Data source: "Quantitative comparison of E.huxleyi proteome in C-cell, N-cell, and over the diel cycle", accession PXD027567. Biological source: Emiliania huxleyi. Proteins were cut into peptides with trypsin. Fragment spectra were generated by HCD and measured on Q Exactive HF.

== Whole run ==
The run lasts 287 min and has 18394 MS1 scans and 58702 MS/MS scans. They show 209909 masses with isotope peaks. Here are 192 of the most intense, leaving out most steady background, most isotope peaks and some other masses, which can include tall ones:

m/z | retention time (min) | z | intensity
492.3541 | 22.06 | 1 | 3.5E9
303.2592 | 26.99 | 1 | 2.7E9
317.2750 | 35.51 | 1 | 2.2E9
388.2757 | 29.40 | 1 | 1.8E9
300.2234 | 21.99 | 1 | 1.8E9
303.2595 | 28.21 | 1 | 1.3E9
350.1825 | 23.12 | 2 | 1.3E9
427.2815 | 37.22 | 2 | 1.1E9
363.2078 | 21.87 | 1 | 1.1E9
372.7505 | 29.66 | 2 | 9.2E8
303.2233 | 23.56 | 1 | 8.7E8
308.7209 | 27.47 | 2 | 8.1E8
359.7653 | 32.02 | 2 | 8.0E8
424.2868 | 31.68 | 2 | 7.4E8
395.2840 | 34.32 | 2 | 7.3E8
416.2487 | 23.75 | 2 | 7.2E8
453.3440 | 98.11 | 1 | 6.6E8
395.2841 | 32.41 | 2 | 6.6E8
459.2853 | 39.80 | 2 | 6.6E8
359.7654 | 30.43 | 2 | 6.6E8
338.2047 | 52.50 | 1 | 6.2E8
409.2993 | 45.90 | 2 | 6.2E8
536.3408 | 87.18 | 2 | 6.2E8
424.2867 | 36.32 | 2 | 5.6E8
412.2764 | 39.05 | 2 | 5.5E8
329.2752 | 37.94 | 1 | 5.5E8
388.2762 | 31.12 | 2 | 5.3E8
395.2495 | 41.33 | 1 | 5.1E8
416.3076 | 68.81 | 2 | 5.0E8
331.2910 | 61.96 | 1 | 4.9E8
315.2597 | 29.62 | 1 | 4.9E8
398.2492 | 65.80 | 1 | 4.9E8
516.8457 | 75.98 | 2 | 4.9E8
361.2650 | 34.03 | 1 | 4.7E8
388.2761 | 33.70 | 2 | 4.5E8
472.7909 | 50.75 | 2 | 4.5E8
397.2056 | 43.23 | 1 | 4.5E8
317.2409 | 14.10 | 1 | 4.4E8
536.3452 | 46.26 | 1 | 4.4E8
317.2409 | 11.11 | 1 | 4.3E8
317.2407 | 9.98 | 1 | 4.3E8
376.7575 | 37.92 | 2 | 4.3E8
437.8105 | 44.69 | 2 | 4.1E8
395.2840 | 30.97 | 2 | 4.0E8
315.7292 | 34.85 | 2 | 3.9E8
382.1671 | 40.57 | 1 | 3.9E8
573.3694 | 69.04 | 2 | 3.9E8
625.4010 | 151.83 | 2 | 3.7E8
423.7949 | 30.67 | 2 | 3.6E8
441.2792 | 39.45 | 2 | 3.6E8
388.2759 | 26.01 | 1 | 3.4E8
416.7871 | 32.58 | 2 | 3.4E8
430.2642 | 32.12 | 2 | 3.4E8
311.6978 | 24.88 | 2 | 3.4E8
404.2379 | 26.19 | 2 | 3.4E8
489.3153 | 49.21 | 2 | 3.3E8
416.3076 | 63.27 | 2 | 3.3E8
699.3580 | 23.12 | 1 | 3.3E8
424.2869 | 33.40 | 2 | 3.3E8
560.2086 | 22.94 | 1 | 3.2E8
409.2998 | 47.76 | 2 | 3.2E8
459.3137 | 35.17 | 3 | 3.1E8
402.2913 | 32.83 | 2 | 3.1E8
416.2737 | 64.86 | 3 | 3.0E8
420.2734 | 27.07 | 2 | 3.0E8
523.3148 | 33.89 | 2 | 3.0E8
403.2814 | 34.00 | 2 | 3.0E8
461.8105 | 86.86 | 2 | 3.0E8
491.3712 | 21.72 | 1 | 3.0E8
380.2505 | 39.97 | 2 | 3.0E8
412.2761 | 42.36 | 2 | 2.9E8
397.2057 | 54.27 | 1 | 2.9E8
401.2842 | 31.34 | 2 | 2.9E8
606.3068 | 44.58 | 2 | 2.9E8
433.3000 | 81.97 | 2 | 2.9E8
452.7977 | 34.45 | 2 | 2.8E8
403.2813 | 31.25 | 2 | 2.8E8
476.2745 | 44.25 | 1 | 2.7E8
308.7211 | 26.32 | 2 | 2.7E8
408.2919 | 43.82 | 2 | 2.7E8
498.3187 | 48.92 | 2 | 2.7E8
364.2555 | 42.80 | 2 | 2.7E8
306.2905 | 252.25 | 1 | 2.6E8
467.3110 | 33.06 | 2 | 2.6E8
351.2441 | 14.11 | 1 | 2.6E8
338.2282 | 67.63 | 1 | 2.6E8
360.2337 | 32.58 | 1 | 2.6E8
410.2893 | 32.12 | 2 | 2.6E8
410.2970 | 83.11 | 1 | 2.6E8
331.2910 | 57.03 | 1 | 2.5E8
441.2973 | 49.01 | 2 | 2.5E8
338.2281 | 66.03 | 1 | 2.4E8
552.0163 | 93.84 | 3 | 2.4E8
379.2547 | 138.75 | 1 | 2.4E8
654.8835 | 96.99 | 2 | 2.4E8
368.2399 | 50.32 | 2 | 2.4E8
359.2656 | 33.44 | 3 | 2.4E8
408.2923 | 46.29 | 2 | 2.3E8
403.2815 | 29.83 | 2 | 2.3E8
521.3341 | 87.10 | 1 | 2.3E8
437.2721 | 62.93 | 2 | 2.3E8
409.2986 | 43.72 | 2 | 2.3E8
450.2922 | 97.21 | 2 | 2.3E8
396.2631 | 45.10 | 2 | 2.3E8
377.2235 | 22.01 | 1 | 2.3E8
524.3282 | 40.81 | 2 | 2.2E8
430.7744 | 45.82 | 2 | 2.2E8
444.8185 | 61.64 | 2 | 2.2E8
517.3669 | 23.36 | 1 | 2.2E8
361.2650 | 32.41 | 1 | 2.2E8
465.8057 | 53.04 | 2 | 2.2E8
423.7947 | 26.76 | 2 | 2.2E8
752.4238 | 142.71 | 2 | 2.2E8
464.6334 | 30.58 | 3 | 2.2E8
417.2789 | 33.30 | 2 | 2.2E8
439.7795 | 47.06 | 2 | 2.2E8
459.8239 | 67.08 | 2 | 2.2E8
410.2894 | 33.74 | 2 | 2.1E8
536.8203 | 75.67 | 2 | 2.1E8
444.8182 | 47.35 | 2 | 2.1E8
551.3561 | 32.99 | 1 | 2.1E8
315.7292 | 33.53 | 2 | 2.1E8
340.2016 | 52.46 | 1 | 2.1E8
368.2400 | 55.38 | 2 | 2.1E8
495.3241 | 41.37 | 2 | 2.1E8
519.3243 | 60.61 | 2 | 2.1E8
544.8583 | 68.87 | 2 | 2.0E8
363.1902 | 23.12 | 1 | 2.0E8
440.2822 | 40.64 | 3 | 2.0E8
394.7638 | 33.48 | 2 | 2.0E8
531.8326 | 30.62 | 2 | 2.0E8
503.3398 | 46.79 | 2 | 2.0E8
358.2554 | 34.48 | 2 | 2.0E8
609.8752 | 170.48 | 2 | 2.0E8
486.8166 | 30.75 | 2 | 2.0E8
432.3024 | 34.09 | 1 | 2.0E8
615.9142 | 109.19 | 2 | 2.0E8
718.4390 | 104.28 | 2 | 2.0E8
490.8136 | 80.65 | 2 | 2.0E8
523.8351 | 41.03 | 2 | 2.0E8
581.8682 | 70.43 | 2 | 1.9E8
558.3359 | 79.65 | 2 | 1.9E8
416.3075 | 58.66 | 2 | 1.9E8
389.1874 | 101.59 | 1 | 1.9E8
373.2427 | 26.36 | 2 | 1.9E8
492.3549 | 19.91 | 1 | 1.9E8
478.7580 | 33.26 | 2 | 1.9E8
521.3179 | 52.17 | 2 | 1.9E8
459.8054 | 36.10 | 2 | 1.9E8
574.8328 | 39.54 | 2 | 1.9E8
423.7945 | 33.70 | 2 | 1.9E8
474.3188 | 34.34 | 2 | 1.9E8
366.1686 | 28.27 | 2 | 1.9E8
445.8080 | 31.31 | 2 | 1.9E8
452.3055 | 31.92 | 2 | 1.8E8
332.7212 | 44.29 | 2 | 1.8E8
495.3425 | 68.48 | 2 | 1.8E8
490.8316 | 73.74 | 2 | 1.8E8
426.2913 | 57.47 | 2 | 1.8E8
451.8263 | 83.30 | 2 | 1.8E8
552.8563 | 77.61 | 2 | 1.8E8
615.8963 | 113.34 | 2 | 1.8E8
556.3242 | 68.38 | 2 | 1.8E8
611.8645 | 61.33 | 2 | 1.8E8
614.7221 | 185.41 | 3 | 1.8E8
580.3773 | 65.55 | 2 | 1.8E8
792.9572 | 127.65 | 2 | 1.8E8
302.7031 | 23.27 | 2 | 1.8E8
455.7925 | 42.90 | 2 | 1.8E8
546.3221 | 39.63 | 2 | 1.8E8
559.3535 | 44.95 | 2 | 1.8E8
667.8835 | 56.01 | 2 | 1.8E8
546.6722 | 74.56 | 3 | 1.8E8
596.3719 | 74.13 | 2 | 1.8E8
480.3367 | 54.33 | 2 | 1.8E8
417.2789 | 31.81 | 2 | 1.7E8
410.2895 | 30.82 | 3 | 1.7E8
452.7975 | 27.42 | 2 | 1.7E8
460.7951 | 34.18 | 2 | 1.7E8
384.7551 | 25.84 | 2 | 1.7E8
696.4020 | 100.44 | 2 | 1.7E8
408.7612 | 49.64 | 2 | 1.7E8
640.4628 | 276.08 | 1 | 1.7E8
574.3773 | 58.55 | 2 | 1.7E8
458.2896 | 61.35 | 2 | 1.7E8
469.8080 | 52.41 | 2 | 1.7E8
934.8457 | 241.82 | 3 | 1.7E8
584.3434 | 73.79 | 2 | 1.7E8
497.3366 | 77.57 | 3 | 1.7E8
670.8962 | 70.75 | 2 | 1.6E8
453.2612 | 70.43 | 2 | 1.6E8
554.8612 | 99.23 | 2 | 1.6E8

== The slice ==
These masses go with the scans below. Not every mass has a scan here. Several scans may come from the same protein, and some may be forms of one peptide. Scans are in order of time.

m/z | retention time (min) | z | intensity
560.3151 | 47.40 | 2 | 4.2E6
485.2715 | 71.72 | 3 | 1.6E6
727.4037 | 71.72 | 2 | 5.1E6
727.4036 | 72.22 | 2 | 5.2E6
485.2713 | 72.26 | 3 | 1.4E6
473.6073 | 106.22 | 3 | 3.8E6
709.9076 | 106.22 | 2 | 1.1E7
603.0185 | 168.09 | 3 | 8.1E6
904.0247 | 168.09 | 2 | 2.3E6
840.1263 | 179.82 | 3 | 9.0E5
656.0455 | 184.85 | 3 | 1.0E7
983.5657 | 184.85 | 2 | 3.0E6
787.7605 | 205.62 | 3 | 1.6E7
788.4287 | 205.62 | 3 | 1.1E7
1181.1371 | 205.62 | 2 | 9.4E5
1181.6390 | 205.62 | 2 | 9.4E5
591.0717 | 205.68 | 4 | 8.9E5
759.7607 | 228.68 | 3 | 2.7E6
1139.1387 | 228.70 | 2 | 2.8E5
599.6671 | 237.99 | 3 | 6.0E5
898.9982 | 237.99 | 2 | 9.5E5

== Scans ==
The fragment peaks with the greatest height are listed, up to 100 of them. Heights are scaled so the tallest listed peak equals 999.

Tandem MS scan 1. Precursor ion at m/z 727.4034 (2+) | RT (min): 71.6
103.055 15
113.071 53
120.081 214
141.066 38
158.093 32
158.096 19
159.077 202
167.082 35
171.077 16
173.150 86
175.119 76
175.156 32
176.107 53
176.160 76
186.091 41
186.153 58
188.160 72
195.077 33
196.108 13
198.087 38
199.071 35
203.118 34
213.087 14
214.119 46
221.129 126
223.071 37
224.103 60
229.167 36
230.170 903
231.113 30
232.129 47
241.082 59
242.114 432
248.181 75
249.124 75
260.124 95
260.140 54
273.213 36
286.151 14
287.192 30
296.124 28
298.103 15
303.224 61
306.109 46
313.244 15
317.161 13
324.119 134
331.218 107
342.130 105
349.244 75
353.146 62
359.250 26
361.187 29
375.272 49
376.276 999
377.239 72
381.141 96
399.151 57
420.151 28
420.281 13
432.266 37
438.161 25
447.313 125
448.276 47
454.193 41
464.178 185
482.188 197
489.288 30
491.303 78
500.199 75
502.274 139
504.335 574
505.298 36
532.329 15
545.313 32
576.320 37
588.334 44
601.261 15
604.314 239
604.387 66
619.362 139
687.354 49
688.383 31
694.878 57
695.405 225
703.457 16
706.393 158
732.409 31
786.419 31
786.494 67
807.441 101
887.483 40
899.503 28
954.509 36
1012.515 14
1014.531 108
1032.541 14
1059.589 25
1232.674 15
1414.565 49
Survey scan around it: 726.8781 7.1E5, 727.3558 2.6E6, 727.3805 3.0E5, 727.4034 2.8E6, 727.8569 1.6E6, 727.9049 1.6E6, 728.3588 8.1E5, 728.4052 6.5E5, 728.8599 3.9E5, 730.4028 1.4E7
Fragment annotation:
230.170 → intact tag
303.224 → a1
331.218 → b1
359.250 → y1-NH3
376.276 → y1
432.266 → b2
489.288 → b3
491.303 → y2
576.320 → a4
604.314 → b4
604.387 → y3
687.354 → b5-CH4SO
695.405 → prec-CH4SO^2+
703.457 → y4
786.419 → b6-CH4SO
786.494 → y5-CH4SO
899.503 → b7-CH4SO
1014.531 → b8-CH4SO
1059.589 → y8-CH4SO
Likeliest peptide: (tmt)-TTGDM(ox)VLDK(tmt)
Certainty: almost certain, 99%
From: hydroxymethylbilane synthase (EMIHUDRAFT_423968, R1D641)

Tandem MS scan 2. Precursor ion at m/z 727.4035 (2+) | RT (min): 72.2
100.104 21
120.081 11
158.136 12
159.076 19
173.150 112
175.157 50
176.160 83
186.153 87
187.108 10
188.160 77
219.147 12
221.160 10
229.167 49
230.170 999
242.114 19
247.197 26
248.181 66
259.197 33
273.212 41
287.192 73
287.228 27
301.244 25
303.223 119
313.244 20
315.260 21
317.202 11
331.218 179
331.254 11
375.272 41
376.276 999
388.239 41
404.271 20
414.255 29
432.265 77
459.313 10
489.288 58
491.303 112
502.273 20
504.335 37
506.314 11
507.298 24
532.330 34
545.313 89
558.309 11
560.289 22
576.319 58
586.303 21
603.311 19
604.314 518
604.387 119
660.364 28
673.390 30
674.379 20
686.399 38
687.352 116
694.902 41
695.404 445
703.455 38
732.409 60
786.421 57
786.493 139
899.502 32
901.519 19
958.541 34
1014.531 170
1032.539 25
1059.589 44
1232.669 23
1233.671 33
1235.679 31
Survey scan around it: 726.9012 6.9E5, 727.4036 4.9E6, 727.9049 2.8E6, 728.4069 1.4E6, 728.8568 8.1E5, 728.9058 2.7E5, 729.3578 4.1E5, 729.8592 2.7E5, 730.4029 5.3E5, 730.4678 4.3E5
The same precursor as scan 1. Shared peaks include that scan's b1, b2, b3, b4, y1, y2, y3 and y4.
Fragment annotation:
230.170 → intact tag
303.223 → a1
331.218 → b1
376.276 → y1
404.271 → a2
414.255 → b2-H2O
432.265 → b2
489.288 → b3
491.303 → y2
576.319 → a4
586.303 → b4-H2O
604.314 → b4
604.387 → y3
687.352 → b5-CH4SO
695.404 → prec-CH4SO^2+
703.455 → y4
786.421 → b6-CH4SO
786.493 → y5-CH4SO
899.502 → b7-CH4SO
901.519 → y6-CH4SO
958.541 → y7-CH4SO
1014.531 → b8-CH4SO
1059.589 → y8-CH4SO
Likeliest peptide: (tmt)-TTGDM(ox)VLDK(tmt)
Certainty: almost certain, 99%
From: hydroxymethylbilane synthase (EMIHUDRAFT_423968, R1D641)

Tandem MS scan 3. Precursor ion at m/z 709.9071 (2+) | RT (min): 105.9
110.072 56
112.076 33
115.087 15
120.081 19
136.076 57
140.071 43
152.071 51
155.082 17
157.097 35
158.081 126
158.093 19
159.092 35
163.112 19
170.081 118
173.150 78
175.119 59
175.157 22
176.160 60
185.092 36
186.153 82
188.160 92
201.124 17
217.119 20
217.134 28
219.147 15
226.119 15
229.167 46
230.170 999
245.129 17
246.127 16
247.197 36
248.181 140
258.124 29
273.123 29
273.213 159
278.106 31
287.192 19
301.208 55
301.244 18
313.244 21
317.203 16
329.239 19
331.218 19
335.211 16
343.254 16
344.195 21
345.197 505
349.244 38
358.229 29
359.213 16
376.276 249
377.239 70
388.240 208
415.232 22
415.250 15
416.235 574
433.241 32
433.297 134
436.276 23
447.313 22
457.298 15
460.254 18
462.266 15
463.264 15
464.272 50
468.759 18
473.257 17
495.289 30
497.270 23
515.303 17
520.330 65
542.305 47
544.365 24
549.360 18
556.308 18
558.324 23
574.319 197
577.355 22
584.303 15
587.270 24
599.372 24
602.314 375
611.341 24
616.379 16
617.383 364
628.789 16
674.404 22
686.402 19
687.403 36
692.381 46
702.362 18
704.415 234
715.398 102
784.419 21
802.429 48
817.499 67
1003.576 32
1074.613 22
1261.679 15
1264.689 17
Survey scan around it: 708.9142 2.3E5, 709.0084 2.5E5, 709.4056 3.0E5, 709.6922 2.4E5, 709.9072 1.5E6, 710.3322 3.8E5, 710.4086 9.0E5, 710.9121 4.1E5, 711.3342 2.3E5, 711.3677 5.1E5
Fragment annotation:
157.097 → int. SP-CO
159.092 → Imm-W
185.092 → int. SP
201.124 → int. IS
230.170 → intact tag
258.124 → int. AW
317.203 → a1
344.195 → y5-NH3^2+
345.197 → b1
376.276 → y1
388.240 → a2
416.235 → b2
433.297 → y2
520.330 → y3
574.319 → a3
584.303 → b3-H2O
599.372 → y4-H2O
602.314 → b3
617.383 → y4
686.402 → y5-H2O
687.403 → a4
704.415 → y5
715.398 → b4
784.419 → b5-H2O
802.429 → b5
817.499 → y6
1003.576 → y7
1074.613 → y8
Likeliest peptide: (tmt)-DAWISPSGK(tmt)
Certainty: almost certain, 99%
From: hydroxymethylbilane synthase (EMIHUDRAFT_423968, R1D641)

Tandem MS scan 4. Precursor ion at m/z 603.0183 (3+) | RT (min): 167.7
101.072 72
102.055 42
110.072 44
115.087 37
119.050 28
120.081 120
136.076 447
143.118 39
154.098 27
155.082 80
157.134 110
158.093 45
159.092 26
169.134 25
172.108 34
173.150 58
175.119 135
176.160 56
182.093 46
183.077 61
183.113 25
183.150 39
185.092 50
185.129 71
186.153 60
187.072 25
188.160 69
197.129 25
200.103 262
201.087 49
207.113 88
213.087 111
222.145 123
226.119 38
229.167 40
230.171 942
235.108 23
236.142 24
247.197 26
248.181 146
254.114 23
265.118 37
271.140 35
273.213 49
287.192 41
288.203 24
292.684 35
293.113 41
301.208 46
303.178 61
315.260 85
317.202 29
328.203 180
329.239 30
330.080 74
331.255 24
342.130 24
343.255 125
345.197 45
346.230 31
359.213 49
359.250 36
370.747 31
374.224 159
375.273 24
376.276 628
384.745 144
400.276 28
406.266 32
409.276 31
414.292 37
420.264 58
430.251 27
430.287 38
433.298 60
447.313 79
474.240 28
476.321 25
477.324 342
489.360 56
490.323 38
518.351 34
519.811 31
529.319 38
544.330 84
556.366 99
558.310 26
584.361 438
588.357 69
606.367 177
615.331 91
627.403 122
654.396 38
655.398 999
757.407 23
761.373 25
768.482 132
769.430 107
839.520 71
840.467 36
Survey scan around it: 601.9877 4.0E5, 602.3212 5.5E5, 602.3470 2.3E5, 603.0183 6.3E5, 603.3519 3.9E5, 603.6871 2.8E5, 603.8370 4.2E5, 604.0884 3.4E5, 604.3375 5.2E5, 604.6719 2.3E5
Fragment annotation:
101.072 → Imm-Q
102.055 → Imm-E
136.076 → Imm-Y
230.171 → intact tag
271.140 → int. AQA
287.192 → b1
346.230 → a2
359.250 → y1-NH3
374.224 → b2
376.276 → y1
477.324 → y2
556.366 → a4
584.361 → b4
588.357 → y3-H2O
606.367 → y3
627.403 → a5
655.398 → b5
768.482 → b6
769.430 → y4
839.520 → b7
840.467 → y5
Likeliest peptide: (tmt)-GSPLALAQAYETK(tmt)
Certainty: almost certain, 99%
From: hydroxymethylbilane synthase (EMIHUDRAFT_423968, R1D641)

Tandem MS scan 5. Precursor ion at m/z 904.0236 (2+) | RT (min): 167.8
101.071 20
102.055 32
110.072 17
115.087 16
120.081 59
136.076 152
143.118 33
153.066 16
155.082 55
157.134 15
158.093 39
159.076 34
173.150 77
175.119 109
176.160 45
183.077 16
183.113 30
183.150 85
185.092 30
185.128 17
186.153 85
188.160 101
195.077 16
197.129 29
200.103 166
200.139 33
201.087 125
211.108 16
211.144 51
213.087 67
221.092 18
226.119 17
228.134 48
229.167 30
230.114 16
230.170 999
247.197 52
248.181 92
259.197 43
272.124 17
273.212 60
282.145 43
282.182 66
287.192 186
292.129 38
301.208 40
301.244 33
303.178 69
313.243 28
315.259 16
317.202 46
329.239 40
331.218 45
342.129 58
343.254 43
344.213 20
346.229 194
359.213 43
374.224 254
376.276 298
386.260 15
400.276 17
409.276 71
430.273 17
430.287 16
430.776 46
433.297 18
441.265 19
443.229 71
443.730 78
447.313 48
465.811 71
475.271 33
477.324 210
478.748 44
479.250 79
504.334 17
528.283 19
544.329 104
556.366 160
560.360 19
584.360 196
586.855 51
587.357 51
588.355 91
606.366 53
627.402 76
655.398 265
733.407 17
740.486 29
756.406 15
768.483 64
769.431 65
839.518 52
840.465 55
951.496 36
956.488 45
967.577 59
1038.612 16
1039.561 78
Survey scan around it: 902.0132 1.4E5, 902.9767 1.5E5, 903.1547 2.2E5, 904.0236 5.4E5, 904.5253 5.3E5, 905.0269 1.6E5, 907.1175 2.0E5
The same neutral mass as scan 4, at another charge and at about the same time. Shared peaks include scan 4's b5, b6, b7, y1, y2, y3, y4 and y5.
Fragment annotation:
101.071 → Imm-Q
102.055 → Imm-E
136.076 → Imm-Y
230.170 → intact tag
259.197 → a1
282.182 → int. PLA
287.192 → b1
346.229 → a2
374.224 → b2
376.276 → y1
477.324 → y2
556.366 → a4
584.360 → b4
588.355 → y3-H2O
606.366 → y3
627.402 → a5
655.398 → b5
740.486 → a6
768.483 → b6
769.431 → y4
839.518 → b7
840.465 → y5
951.496 → y6-NH3
967.577 → b8
1038.612 → b9
1039.561 → y7
Likeliest peptide: (tmt)-GSPLALAQAYETK(tmt)
Certainty: almost certain, 99%
From: hydroxymethylbilane synthase (EMIHUDRAFT_423968, R1D641)

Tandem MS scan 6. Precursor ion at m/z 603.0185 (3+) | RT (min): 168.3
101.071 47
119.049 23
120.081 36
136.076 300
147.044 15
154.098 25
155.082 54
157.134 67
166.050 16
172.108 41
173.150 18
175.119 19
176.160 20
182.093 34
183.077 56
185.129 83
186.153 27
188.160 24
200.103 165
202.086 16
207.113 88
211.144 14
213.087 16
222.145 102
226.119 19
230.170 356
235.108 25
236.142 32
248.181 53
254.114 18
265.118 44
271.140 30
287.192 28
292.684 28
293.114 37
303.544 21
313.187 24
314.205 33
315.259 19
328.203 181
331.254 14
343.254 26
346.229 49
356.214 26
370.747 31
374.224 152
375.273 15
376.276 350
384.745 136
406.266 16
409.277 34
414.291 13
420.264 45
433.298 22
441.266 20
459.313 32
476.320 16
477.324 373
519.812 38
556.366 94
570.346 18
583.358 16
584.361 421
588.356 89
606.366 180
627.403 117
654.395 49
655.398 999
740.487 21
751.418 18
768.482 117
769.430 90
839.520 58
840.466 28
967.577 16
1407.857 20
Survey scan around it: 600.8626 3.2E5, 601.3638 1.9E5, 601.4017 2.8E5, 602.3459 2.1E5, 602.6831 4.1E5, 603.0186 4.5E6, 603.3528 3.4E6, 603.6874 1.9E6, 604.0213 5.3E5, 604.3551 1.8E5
Same precursor as scan 4. Shared peaks include that scan's b5, b6, b7, y1, y2, y3, y4 and y5.
Fragment annotation:
101.071 → Imm-Q
136.076 → Imm-Y
157.134 → int. LA-CO
172.108 → int. AQ-CO
185.129 → int. LA
200.103 → int. AQ
207.113 → int. AY-CO
211.144 → int. PL
230.170 → intact tag
235.108 → int. AY
265.118 → int. YE-CO
271.140 → int. AQA
287.192 → b1
293.114 → int. YE
313.187 → int. LAQ
346.229 → a2
356.214 → b2-H2O
374.224 → b2
376.276 → y1
459.313 → y2-H2O
477.324 → y2
556.366 → a4
584.361 → b4
588.356 → y3-H2O
606.366 → y3
627.403 → a5
655.398 → b5
740.487 → a6
751.418 → y4-H2O
768.482 → b6
769.430 → y4
839.520 → b7
840.466 → y5
967.577 → b8
Likeliest peptide: (tmt)-GSPLALAQAYETK(tmt)
Certainty: almost certain, 99%
From: hydroxymethylbilane synthase (EMIHUDRAFT_423968, R1D641)

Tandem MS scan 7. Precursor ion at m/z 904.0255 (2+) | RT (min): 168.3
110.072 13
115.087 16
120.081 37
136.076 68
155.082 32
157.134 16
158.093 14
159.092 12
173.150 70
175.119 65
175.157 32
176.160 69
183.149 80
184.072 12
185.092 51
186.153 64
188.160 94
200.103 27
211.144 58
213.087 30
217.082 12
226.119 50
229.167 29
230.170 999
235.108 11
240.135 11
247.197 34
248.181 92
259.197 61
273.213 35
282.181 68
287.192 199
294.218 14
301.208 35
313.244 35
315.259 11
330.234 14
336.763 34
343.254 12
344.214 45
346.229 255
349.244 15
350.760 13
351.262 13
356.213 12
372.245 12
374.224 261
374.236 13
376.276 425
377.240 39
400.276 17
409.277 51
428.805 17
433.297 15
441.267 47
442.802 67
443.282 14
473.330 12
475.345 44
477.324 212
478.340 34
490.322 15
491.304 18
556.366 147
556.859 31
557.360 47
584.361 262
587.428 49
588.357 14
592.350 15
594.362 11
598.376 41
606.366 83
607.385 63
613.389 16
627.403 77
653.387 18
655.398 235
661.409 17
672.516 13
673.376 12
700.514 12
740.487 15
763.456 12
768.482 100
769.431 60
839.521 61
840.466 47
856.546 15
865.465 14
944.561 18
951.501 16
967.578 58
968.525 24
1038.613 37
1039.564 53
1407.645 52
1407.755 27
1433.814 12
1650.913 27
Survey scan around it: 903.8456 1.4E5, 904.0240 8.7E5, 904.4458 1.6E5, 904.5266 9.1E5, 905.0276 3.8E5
Same neutral mass as scan 6, at another charge and at about the same time. The peaks in common include scan 6's b6, b7, b8, y1, y2, y3, y4 and y5.
Fragment annotation:
136.076 → Imm-Y
183.149 → int. PL-CO
185.092 → int. SP
200.103 → int. AQ
211.144 → int. PL
230.170 → intact tag
235.108 → int. AY
259.197 → a1
282.181 → int. PLA
287.192 → b1
346.229 → a2
356.213 → b2-H2O
374.224 → b2
376.276 → y1
443.282 → a3
477.324 → y2
556.366 → a4
584.361 → b4
588.357 → y3-H2O
594.362 → int. PLALAQ
606.366 → y3
627.403 → a5
655.398 → b5
740.487 → a6
768.482 → b6
769.431 → y4
839.521 → b7
840.466 → y5
951.501 → y6-NH3
967.578 → b8
968.525 → y6
1038.613 → b9
1039.564 → y7
1433.814 → y11
Likeliest peptide: (tmt)-GSPLALAQAYETK(tmt)
Certainty: almost certain, 99%
From: hydroxymethylbilane synthase (EMIHUDRAFT_423968, R1D641)

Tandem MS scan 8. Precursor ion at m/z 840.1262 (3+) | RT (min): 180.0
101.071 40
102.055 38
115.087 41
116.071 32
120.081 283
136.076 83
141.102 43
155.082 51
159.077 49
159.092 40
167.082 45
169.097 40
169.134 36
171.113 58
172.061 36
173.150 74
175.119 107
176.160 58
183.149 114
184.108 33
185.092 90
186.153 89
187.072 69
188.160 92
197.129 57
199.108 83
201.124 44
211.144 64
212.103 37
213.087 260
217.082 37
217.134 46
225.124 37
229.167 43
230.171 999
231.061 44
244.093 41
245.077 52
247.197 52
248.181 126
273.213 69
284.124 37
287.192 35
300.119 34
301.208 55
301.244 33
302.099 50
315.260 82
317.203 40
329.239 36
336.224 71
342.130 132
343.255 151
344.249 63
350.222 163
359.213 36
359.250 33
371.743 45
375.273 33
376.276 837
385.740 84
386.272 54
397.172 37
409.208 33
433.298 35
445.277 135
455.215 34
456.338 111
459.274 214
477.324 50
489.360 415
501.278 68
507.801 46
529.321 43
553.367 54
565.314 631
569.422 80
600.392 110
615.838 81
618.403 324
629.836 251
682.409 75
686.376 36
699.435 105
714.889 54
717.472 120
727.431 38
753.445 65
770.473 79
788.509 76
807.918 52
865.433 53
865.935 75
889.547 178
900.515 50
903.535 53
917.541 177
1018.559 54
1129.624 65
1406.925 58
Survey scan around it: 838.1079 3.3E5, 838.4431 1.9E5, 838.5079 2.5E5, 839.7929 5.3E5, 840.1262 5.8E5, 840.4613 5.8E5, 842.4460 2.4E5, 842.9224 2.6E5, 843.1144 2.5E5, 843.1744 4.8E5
Fragment annotation:
102.055 → Imm-E
120.081 → Imm-F
159.077 → int. AD-CO
171.113 → int. LG
185.092 → int. PD-CO
187.072 → int. AD
213.087 → int. PD
217.082 → int. DE-CO
230.171 → intact tag
231.061 → int. DD
244.093 → int. GAD
245.077 → int. DE
302.099 → int. ADD
342.130 → int. PDE
350.222 → b4^2+
359.250 → y1-NH3
376.276 → y1
385.740 → b5^2+
386.272 → b1
455.215 → int. PDEL
459.274 → b6^2+
489.360 → y2
507.801 → b7^2+
553.367 → b3-NH3
565.314 → b8^2+
600.392 → y3-H2O
618.403 → y3
629.836 → b9^2+
682.409 → b4-NH3
686.376 → b10^2+
699.435 → b4
714.889 → b11^2+
717.472 → y4
753.445 → b5-NH3
770.473 → b5
788.509 → y5
807.918 → b13^2+
865.433 → b14^2+
865.935 → y14-NH3^2+
889.547 → a6
900.515 → b6-NH3
903.535 → y6
917.541 → b6
1018.559 → y7
1129.624 → b8
Likeliest peptide: (tmt)-RLAEAFPDELGADDAVEIK(tmt) selected as M+1
Certainty: almost certain, 99%
From: hydroxymethylbilane synthase (EMIHUDRAFT_423968, R1D641)

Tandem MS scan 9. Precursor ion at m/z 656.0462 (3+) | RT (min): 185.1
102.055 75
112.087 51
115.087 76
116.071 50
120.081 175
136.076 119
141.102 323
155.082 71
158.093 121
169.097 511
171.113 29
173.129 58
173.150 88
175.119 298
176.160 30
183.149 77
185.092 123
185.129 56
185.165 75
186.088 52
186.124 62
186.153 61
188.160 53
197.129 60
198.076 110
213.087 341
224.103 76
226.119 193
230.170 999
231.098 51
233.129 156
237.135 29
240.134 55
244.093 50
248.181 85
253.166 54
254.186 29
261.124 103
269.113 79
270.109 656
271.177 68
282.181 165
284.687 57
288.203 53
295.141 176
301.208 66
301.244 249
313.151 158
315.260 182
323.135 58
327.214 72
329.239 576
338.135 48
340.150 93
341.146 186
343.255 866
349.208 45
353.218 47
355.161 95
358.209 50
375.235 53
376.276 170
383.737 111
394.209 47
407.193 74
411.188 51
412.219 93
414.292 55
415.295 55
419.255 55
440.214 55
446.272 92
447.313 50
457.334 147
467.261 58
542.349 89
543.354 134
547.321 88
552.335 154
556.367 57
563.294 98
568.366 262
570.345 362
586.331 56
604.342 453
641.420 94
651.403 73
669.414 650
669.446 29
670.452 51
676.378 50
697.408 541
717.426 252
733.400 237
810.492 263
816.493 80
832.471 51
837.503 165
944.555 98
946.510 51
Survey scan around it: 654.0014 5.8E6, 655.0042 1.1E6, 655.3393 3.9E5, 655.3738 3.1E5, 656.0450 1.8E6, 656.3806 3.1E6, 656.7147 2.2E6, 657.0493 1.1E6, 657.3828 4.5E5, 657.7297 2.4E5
Fragment annotation:
102.055 → Imm-E
112.087 → Imm-R-NH3
158.093 → y1-NH3
175.119 → y1
230.170 → intact tag
244.093 → int. DGA
270.109 → int. PDG
271.177 → y2-NH3
288.203 → y2
315.260 → a1
341.146 → int. PDGA
343.255 → b1
355.161 → int. PQE
358.209 → y3-NH3
375.235 → y3
440.214 → int. PDGAV
446.272 → y4
547.321 → y5
568.366 → b3
586.331 → y6-H2O
604.342 → y6
669.414 → a4
697.408 → b4
717.426 → y7
810.492 → b5
816.493 → y8
944.555 → y10
Likeliest peptide: (tmt)-LPQELPDGAVIGTASLR
Certainty: almost certain, 99%
From: hydroxymethylbilane synthase (EMIHUDRAFT_423968, R1D641)

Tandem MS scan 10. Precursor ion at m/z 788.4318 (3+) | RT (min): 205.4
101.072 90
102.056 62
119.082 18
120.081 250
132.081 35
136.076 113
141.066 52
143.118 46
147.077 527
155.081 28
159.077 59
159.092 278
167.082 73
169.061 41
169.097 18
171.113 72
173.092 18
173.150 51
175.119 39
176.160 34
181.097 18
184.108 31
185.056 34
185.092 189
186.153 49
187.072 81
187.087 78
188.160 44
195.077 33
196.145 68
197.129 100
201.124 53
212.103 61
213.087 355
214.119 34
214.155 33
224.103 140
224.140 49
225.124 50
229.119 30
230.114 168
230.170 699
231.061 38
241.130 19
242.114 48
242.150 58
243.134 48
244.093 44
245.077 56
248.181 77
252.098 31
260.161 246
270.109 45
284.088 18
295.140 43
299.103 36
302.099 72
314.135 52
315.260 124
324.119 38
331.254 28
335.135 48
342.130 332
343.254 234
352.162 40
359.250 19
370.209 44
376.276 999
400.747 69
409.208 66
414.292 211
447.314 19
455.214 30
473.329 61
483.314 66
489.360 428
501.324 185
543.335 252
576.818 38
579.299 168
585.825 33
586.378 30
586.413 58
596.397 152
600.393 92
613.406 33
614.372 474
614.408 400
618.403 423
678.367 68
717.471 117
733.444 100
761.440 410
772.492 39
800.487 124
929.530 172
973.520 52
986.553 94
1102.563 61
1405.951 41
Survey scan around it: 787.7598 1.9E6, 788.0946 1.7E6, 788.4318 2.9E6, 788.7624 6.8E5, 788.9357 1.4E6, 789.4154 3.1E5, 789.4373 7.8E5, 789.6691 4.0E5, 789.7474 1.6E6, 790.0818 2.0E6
Fragment annotation:
102.056 → Imm-E
120.081 → Imm-F
230.170 → intact tag
242.150 → int. LGA
244.093 → int. GAD
302.099 → int. ADD
315.260 → a1
324.119 → int. PDE-H2O
342.130 → int. PDE
343.254 → b1
359.250 → y1-NH3
376.276 → y1
414.292 → b2
455.214 → int. PDEL
489.360 → y2
543.335 → b3
586.378 → a4
600.393 → y3-H2O
614.372 → b4
618.403 → y3
717.471 → y4
733.444 → a5
761.440 → b5
973.520 → b7
1102.563 → b8
Likeliest peptide: (tmt)-LAEAFPDELGADDAVEIK(tmt) selected as M+2
Certainty: almost certain, 99%
From: hydroxymethylbilane synthase (EMIHUDRAFT_423968, R1D641)

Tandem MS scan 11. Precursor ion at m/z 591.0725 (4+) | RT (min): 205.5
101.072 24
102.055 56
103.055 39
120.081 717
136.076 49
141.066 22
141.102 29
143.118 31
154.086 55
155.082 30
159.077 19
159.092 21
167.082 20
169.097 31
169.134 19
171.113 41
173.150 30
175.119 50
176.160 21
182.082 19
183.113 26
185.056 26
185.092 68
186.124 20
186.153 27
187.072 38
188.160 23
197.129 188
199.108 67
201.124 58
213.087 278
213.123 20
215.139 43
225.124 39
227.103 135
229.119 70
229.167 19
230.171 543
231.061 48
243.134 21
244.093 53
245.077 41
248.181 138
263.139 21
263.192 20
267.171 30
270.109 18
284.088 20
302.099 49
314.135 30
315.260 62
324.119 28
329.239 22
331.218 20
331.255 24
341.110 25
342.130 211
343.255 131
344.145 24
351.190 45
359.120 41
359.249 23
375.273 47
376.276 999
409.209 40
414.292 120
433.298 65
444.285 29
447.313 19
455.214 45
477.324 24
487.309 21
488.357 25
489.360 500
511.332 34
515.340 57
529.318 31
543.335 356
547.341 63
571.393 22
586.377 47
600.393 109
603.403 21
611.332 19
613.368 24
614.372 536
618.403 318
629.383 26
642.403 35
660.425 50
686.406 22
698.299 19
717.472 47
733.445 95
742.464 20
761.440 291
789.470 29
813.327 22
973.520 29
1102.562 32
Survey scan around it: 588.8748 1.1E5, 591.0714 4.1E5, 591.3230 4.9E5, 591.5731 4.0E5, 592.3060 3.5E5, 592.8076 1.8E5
Fragment annotation:
102.055 → Imm-E
120.081 → Imm-F
143.118 → int. LG-CO
159.077 → int. AD-CO
171.113 → int. LG
185.092 → int. PD-CO
187.072 → int. AD
201.124 → int. VE-CO
213.087 → int. PD
215.139 → int. EL-CO
225.124 → int. EL-H2O
229.119 → int. VE
230.171 → intact tag
231.061 → int. DD
243.134 → int. EL
244.093 → int. GAD
245.077 → int. DE
302.099 → int. ADD
315.260 → a1
324.119 → int. PDE-H2O
342.130 → int. PDE
343.255 → b1
359.120 → int. GADD
359.249 → y1-NH3
376.276 → y1
414.292 → b2
455.214 → int. PDEL
489.360 → y2
515.340 → a3
543.335 → b3
586.377 → a4
600.393 → y3-H2O
614.372 → b4
618.403 → y3
717.472 → y4
733.445 → a5
761.440 → b5
973.520 → b7
1102.562 → b8
Likeliest peptide: (tmt)-LAEAFPDELGADDAVEIK(tmt)
Certainty: almost certain, 99%
From: hydroxymethylbilane synthase (EMIHUDRAFT_423968, R1D641)

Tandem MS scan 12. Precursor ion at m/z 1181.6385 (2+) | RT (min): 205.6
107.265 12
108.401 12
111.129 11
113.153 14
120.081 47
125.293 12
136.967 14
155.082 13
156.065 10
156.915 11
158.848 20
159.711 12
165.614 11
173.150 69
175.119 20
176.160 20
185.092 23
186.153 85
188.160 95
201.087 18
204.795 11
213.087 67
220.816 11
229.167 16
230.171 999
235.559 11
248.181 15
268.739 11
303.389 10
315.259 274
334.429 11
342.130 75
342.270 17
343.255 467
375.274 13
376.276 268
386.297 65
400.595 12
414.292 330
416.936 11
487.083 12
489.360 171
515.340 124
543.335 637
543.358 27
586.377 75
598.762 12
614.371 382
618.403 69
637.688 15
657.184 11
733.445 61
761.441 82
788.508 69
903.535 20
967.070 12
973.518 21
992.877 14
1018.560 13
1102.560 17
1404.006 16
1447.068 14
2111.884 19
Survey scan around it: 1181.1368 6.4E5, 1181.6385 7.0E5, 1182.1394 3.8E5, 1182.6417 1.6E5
Fragment annotation:
120.081 → Imm-F
185.092 → int. PD-CO
201.087 → int. AE
213.087 → int. PD
230.171 → intact tag
315.259 → a1
342.130 → int. PDE
343.255 → b1
376.276 → y1
386.297 → a2
414.292 → b2
489.360 → y2
515.340 → a3
543.335 → b3
586.377 → a4
614.371 → b4
618.403 → y3
733.445 → a5
761.441 → b5
788.508 → y5
903.535 → y6
973.518 → b7
1018.560 → y7
1102.560 → b8
Likeliest peptide: (tmt)-LAEAFPDELGADDAVEIK(tmt) selected as M+1
Certainty: almost certain, 99%
From: hydroxymethylbilane synthase (EMIHUDRAFT_423968, R1D641)

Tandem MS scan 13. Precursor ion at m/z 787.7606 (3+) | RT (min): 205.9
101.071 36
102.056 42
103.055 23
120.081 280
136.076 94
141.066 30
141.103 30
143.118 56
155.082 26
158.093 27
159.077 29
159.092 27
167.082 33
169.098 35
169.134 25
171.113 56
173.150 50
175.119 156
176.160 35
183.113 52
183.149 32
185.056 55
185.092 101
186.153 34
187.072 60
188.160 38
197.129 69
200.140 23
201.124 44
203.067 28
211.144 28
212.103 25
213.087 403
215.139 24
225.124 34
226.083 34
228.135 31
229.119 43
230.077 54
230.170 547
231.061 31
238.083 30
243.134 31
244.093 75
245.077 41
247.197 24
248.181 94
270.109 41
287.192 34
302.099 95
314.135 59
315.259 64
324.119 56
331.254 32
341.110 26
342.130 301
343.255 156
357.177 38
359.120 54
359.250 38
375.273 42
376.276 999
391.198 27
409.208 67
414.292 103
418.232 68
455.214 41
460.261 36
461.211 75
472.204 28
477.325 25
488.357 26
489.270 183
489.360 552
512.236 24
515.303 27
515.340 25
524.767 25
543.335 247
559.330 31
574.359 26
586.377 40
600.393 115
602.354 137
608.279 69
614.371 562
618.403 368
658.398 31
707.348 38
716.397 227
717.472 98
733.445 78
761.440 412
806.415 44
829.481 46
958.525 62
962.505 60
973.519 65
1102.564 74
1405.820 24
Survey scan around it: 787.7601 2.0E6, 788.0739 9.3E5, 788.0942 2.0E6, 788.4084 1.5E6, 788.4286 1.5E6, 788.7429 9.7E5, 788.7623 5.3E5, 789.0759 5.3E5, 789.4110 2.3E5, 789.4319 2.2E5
The same neutral mass as scan 11, at another charge and at about the same time. The peaks in common include scan 11's b4, b5, b7, b8, y1, y2, y3 and y4.
Fragment annotation:
102.056 → Imm-E
120.081 → Imm-F
143.118 → int. LG-CO
159.077 → int. AD-CO
171.113 → int. LG
185.092 → int. PD-CO
187.072 → int. AD
201.124 → int. VE-CO
203.067 → int. DD-CO
213.087 → int. PD
215.139 → int. EL-CO
225.124 → int. EL-H2O
229.119 → int. VE
230.170 → intact tag
231.061 → int. DD
243.134 → int. EL
244.093 → int. GAD
245.077 → int. DE
302.099 → int. ADD
315.259 → a1
324.119 → int. PDE-H2O
342.130 → int. PDE
343.255 → b1
357.177 → int. LGAD
359.120 → int. GADD
359.250 → y1-NH3
376.276 → y1
414.292 → b2
455.214 → int. PDEL
489.360 → y2
512.236 → int. PDELG
515.340 → a3
543.335 → b3
586.377 → a4
600.393 → y3-H2O
614.371 → b4
618.403 → y3
717.472 → y4
733.445 → a5
761.440 → b5
973.519 → b7
1102.564 → b8
Likeliest peptide: (tmt)-LAEAFPDELGADDAVEIK(tmt)
Certainty: almost certain, 99%
From: hydroxymethylbilane synthase (EMIHUDRAFT_423968, R1D641)

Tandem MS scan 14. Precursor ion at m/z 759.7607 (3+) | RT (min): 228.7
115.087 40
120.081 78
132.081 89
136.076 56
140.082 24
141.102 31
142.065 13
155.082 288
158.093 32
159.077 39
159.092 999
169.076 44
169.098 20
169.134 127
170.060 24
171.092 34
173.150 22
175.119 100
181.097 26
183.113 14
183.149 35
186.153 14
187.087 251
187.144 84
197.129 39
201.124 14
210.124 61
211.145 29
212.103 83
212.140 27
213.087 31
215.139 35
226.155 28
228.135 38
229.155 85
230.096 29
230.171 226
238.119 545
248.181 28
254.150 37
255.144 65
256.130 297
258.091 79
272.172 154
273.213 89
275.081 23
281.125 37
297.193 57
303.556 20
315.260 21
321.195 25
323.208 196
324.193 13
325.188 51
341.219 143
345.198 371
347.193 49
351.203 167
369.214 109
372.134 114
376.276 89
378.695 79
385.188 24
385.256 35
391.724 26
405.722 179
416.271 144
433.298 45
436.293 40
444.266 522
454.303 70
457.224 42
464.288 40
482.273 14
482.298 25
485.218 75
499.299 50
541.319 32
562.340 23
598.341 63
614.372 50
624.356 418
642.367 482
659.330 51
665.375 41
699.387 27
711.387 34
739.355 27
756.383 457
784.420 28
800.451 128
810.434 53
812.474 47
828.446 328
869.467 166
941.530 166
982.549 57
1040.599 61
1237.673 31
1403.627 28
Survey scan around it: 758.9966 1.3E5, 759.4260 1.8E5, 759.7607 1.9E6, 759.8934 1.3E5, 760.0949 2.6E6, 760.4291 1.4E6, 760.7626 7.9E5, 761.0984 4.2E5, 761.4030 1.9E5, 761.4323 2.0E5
Fragment annotation:
155.082 → int. PG
158.093 → y1-NH3
159.077 → int. GT
159.092 → Imm-W
169.134 → int. VP-CO
175.119 → y1
183.149 → int. LP-CO
187.144 → int. TI-CO
197.129 → int. VP
211.145 → int. LP
215.139 → int. TI
228.135 → int. NL
230.096 → int. PC(cam)-CO
230.171 → intact tag
238.119 → int. PGT-H2O
254.150 → int. VPG
255.144 → y2-NH3
256.130 → int. PGT
258.091 → int. PC(cam)
272.172 → y2
275.081 → int. C(cam)N
325.188 → int. NLP
345.198 → b1
369.214 → int. PGTI
372.134 → int. PC(cam)N
378.695 → y6^2+
385.188 → int. PTW
385.256 → y3
416.271 → a2
444.266 → b2
482.273 → y4-NH3
482.298 → int. PGTIL
485.218 → int. LPC(cam)N
499.299 → y4
541.319 → b3
614.372 → a4
624.356 → b4-H2O
642.367 → b4
659.330 → y5
739.355 → y6-NH3
756.383 → y6
800.451 → a5
810.434 → b5-H2O
828.446 → b5
869.467 → y7
941.530 → b6
982.549 → y8
1040.599 → b7
1237.673 → y11
Likeliest peptide: (tmt)-DVPTWLVPGTILPC(cam)NLPR
Certainty: almost certain, 99%
From: hydroxymethylbilane synthase (EMIHUDRAFT_423968, R1D641)

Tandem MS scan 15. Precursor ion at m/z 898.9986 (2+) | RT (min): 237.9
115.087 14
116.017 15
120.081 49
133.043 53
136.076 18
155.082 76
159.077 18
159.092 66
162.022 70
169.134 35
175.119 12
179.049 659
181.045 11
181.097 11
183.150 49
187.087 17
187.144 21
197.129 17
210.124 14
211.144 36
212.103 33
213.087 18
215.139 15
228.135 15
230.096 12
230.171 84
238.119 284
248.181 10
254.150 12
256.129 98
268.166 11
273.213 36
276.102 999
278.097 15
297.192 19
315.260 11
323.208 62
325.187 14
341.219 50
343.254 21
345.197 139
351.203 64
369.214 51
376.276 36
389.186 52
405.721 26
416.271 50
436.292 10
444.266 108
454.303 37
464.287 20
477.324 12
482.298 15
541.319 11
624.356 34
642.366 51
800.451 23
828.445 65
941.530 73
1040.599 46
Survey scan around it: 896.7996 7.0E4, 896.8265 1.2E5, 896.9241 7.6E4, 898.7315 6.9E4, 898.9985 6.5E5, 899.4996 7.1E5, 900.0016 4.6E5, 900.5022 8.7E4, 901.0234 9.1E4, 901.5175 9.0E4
Against scan 14, this peptide measures about 480.28 Da lighter. The peaks in common include scan 14's b1, b2, b3, b4, b5, b6 and b7. Shifted by that mass: scan 14's y5 to 179.049 (y1 here), y6 to 276.102 (y2 here), y7 to 389.186 (y3 here).
Fragment annotation:
133.043 → Imm-C(cam)
155.082 → int. PG
159.077 → int. GT
159.092 → Imm-W
169.134 → int. VP-CO
179.049 → y1
183.150 → int. LP-CO
187.144 → int. TI-CO
197.129 → int. VP
211.144 → int. LP
215.139 → int. TI
230.171 → intact tag
238.119 → int. PGT-H2O
254.150 → int. VPG
256.129 → int. PGT
276.102 → y2
345.197 → b1
369.214 → int. PGTI
389.186 → y3
416.271 → a2
444.266 → b2
482.298 → int. PGTIL
541.319 → b3
624.356 → b4-H2O
642.366 → b4
800.451 → a5
828.445 → b5
941.530 → b6
1040.599 → b7
Likeliest peptide: (tmt)-DVPTWLVPGTILPC(cam)
Certainty: almost certain, 99%
From: hydroxymethylbilane synthase (EMIHUDRAFT_423968, R1D641)

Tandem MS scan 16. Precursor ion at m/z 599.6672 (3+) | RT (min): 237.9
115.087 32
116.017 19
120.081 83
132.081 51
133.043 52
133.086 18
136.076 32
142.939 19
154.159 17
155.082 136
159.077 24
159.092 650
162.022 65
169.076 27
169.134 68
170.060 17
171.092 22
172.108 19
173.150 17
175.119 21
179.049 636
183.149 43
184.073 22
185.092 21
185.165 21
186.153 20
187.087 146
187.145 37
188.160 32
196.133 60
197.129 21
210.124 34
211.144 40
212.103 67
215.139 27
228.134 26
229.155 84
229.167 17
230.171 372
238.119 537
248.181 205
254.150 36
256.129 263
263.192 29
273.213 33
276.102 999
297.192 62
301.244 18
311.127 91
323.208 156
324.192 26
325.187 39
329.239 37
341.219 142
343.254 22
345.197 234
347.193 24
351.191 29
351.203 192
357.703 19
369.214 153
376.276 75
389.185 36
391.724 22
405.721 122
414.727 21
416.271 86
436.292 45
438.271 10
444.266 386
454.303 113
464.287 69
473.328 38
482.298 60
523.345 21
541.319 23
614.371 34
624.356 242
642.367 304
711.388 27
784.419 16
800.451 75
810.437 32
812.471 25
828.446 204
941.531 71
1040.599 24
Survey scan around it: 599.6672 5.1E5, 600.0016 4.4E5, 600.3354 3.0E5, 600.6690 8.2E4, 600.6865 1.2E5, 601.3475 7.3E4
The same neutral mass as scan 15, at another charge and at about the same time. The peaks in common include that scan's b3, b4, b5, b6, b7, y1, y2 and y3.
Fragment annotation:
133.043 → Imm-C(cam)
155.082 → int. PG
159.077 → int. GT
159.092 → Imm-W
169.134 → int. VP-CO
179.049 → y1
183.149 → int. LP-CO
187.145 → int. TI-CO
197.129 → int. VP
211.144 → int. LP
215.139 → int. TI
230.171 → intact tag
238.119 → int. PGT-H2O
254.150 → int. VPG
256.129 → int. PGT
276.102 → y2
345.197 → b1
369.214 → int. PGTI
389.185 → y3
416.271 → a2
444.266 → b2
482.298 → int. PGTIL
541.319 → b3
614.371 → a4
624.356 → b4-H2O
642.367 → b4
800.451 → a5
810.437 → b5-H2O
828.446 → b5
941.531 → b6
1040.599 → b7
Likeliest peptide: (tmt)-DVPTWLVPGTILPC(cam)
Certainty: almost certain, 99%
From: hydroxymethylbilane synthase (EMIHUDRAFT_423968, R1D641)

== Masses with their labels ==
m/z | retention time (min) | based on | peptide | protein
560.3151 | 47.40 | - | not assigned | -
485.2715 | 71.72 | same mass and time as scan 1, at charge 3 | (tmt)-TTGDM(ox)VLDK(tmt) | hydroxymethylbilane synthase (R1D641)
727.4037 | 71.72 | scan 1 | (tmt)-TTGDM(ox)VLDK(tmt) | hydroxymethylbilane synthase (R1D641)
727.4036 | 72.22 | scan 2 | (tmt)-TTGDM(ox)VLDK(tmt) | hydroxymethylbilane synthase (R1D641)
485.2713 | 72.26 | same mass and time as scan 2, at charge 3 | (tmt)-TTGDM(ox)VLDK(tmt) | hydroxymethylbilane synthase (R1D641)
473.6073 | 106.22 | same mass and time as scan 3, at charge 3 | (tmt)-DAWISPSGK(tmt) | hydroxymethylbilane synthase (R1D641)
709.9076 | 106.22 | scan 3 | (tmt)-DAWISPSGK(tmt) | hydroxymethylbilane synthase (R1D641)
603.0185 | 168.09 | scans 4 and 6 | (tmt)-GSPLALAQAYETK(tmt) | hydroxymethylbilane synthase (R1D641)
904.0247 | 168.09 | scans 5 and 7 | (tmt)-GSPLALAQAYETK(tmt) | hydroxymethylbilane synthase (R1D641)
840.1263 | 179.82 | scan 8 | (tmt)-RLAEAFPDELGADDAVEIK(tmt) selected as M+1 | hydroxymethylbilane synthase (R1D641)
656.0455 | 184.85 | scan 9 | (tmt)-LPQELPDGAVIGTASLR | hydroxymethylbilane synthase (R1D641)
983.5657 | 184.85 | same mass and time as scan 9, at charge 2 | (tmt)-LPQELPDGAVIGTASLR | hydroxymethylbilane synthase (R1D641)
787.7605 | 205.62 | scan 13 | (tmt)-LAEAFPDELGADDAVEIK(tmt) | hydroxymethylbilane synthase (R1D641)
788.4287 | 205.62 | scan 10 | (tmt)-LAEAFPDELGADDAVEIK(tmt) selected as M+2 | hydroxymethylbilane synthase (R1D641)
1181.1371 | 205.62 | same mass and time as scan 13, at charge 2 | (tmt)-LAEAFPDELGADDAVEIK(tmt) | hydroxymethylbilane synthase (R1D641)
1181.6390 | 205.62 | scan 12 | (tmt)-LAEAFPDELGADDAVEIK(tmt) selected as M+1 | hydroxymethylbilane synthase (R1D641)
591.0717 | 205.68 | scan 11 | (tmt)-LAEAFPDELGADDAVEIK(tmt) | hydroxymethylbilane synthase (R1D641)
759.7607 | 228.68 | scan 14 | (tmt)-DVPTWLVPGTILPC(cam)NLPR | hydroxymethylbilane synthase (R1D641)
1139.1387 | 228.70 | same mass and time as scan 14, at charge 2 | (tmt)-DVPTWLVPGTILPC(cam)NLPR | hydroxymethylbilane synthase (R1D641)
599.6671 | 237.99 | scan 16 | (tmt)-DVPTWLVPGTILPC(cam) | hydroxymethylbilane synthase (R1D641)
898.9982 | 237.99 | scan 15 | (tmt)-DVPTWLVPGTILPC(cam) | hydroxymethylbilane synthase (R1D641)

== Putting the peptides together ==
- Scans 1, 2, 3, 4, 5, 6, 7, 8, 9, 10, 11, 12, 13, 14, 15 and 16: 8 peptides of hydroxymethylbilane synthase (EMIHUDRAFT_423968, R1D641). These scans cover residues 45-57, 59-77, 81-89, 122-139 and 144-169 of its 388 residues.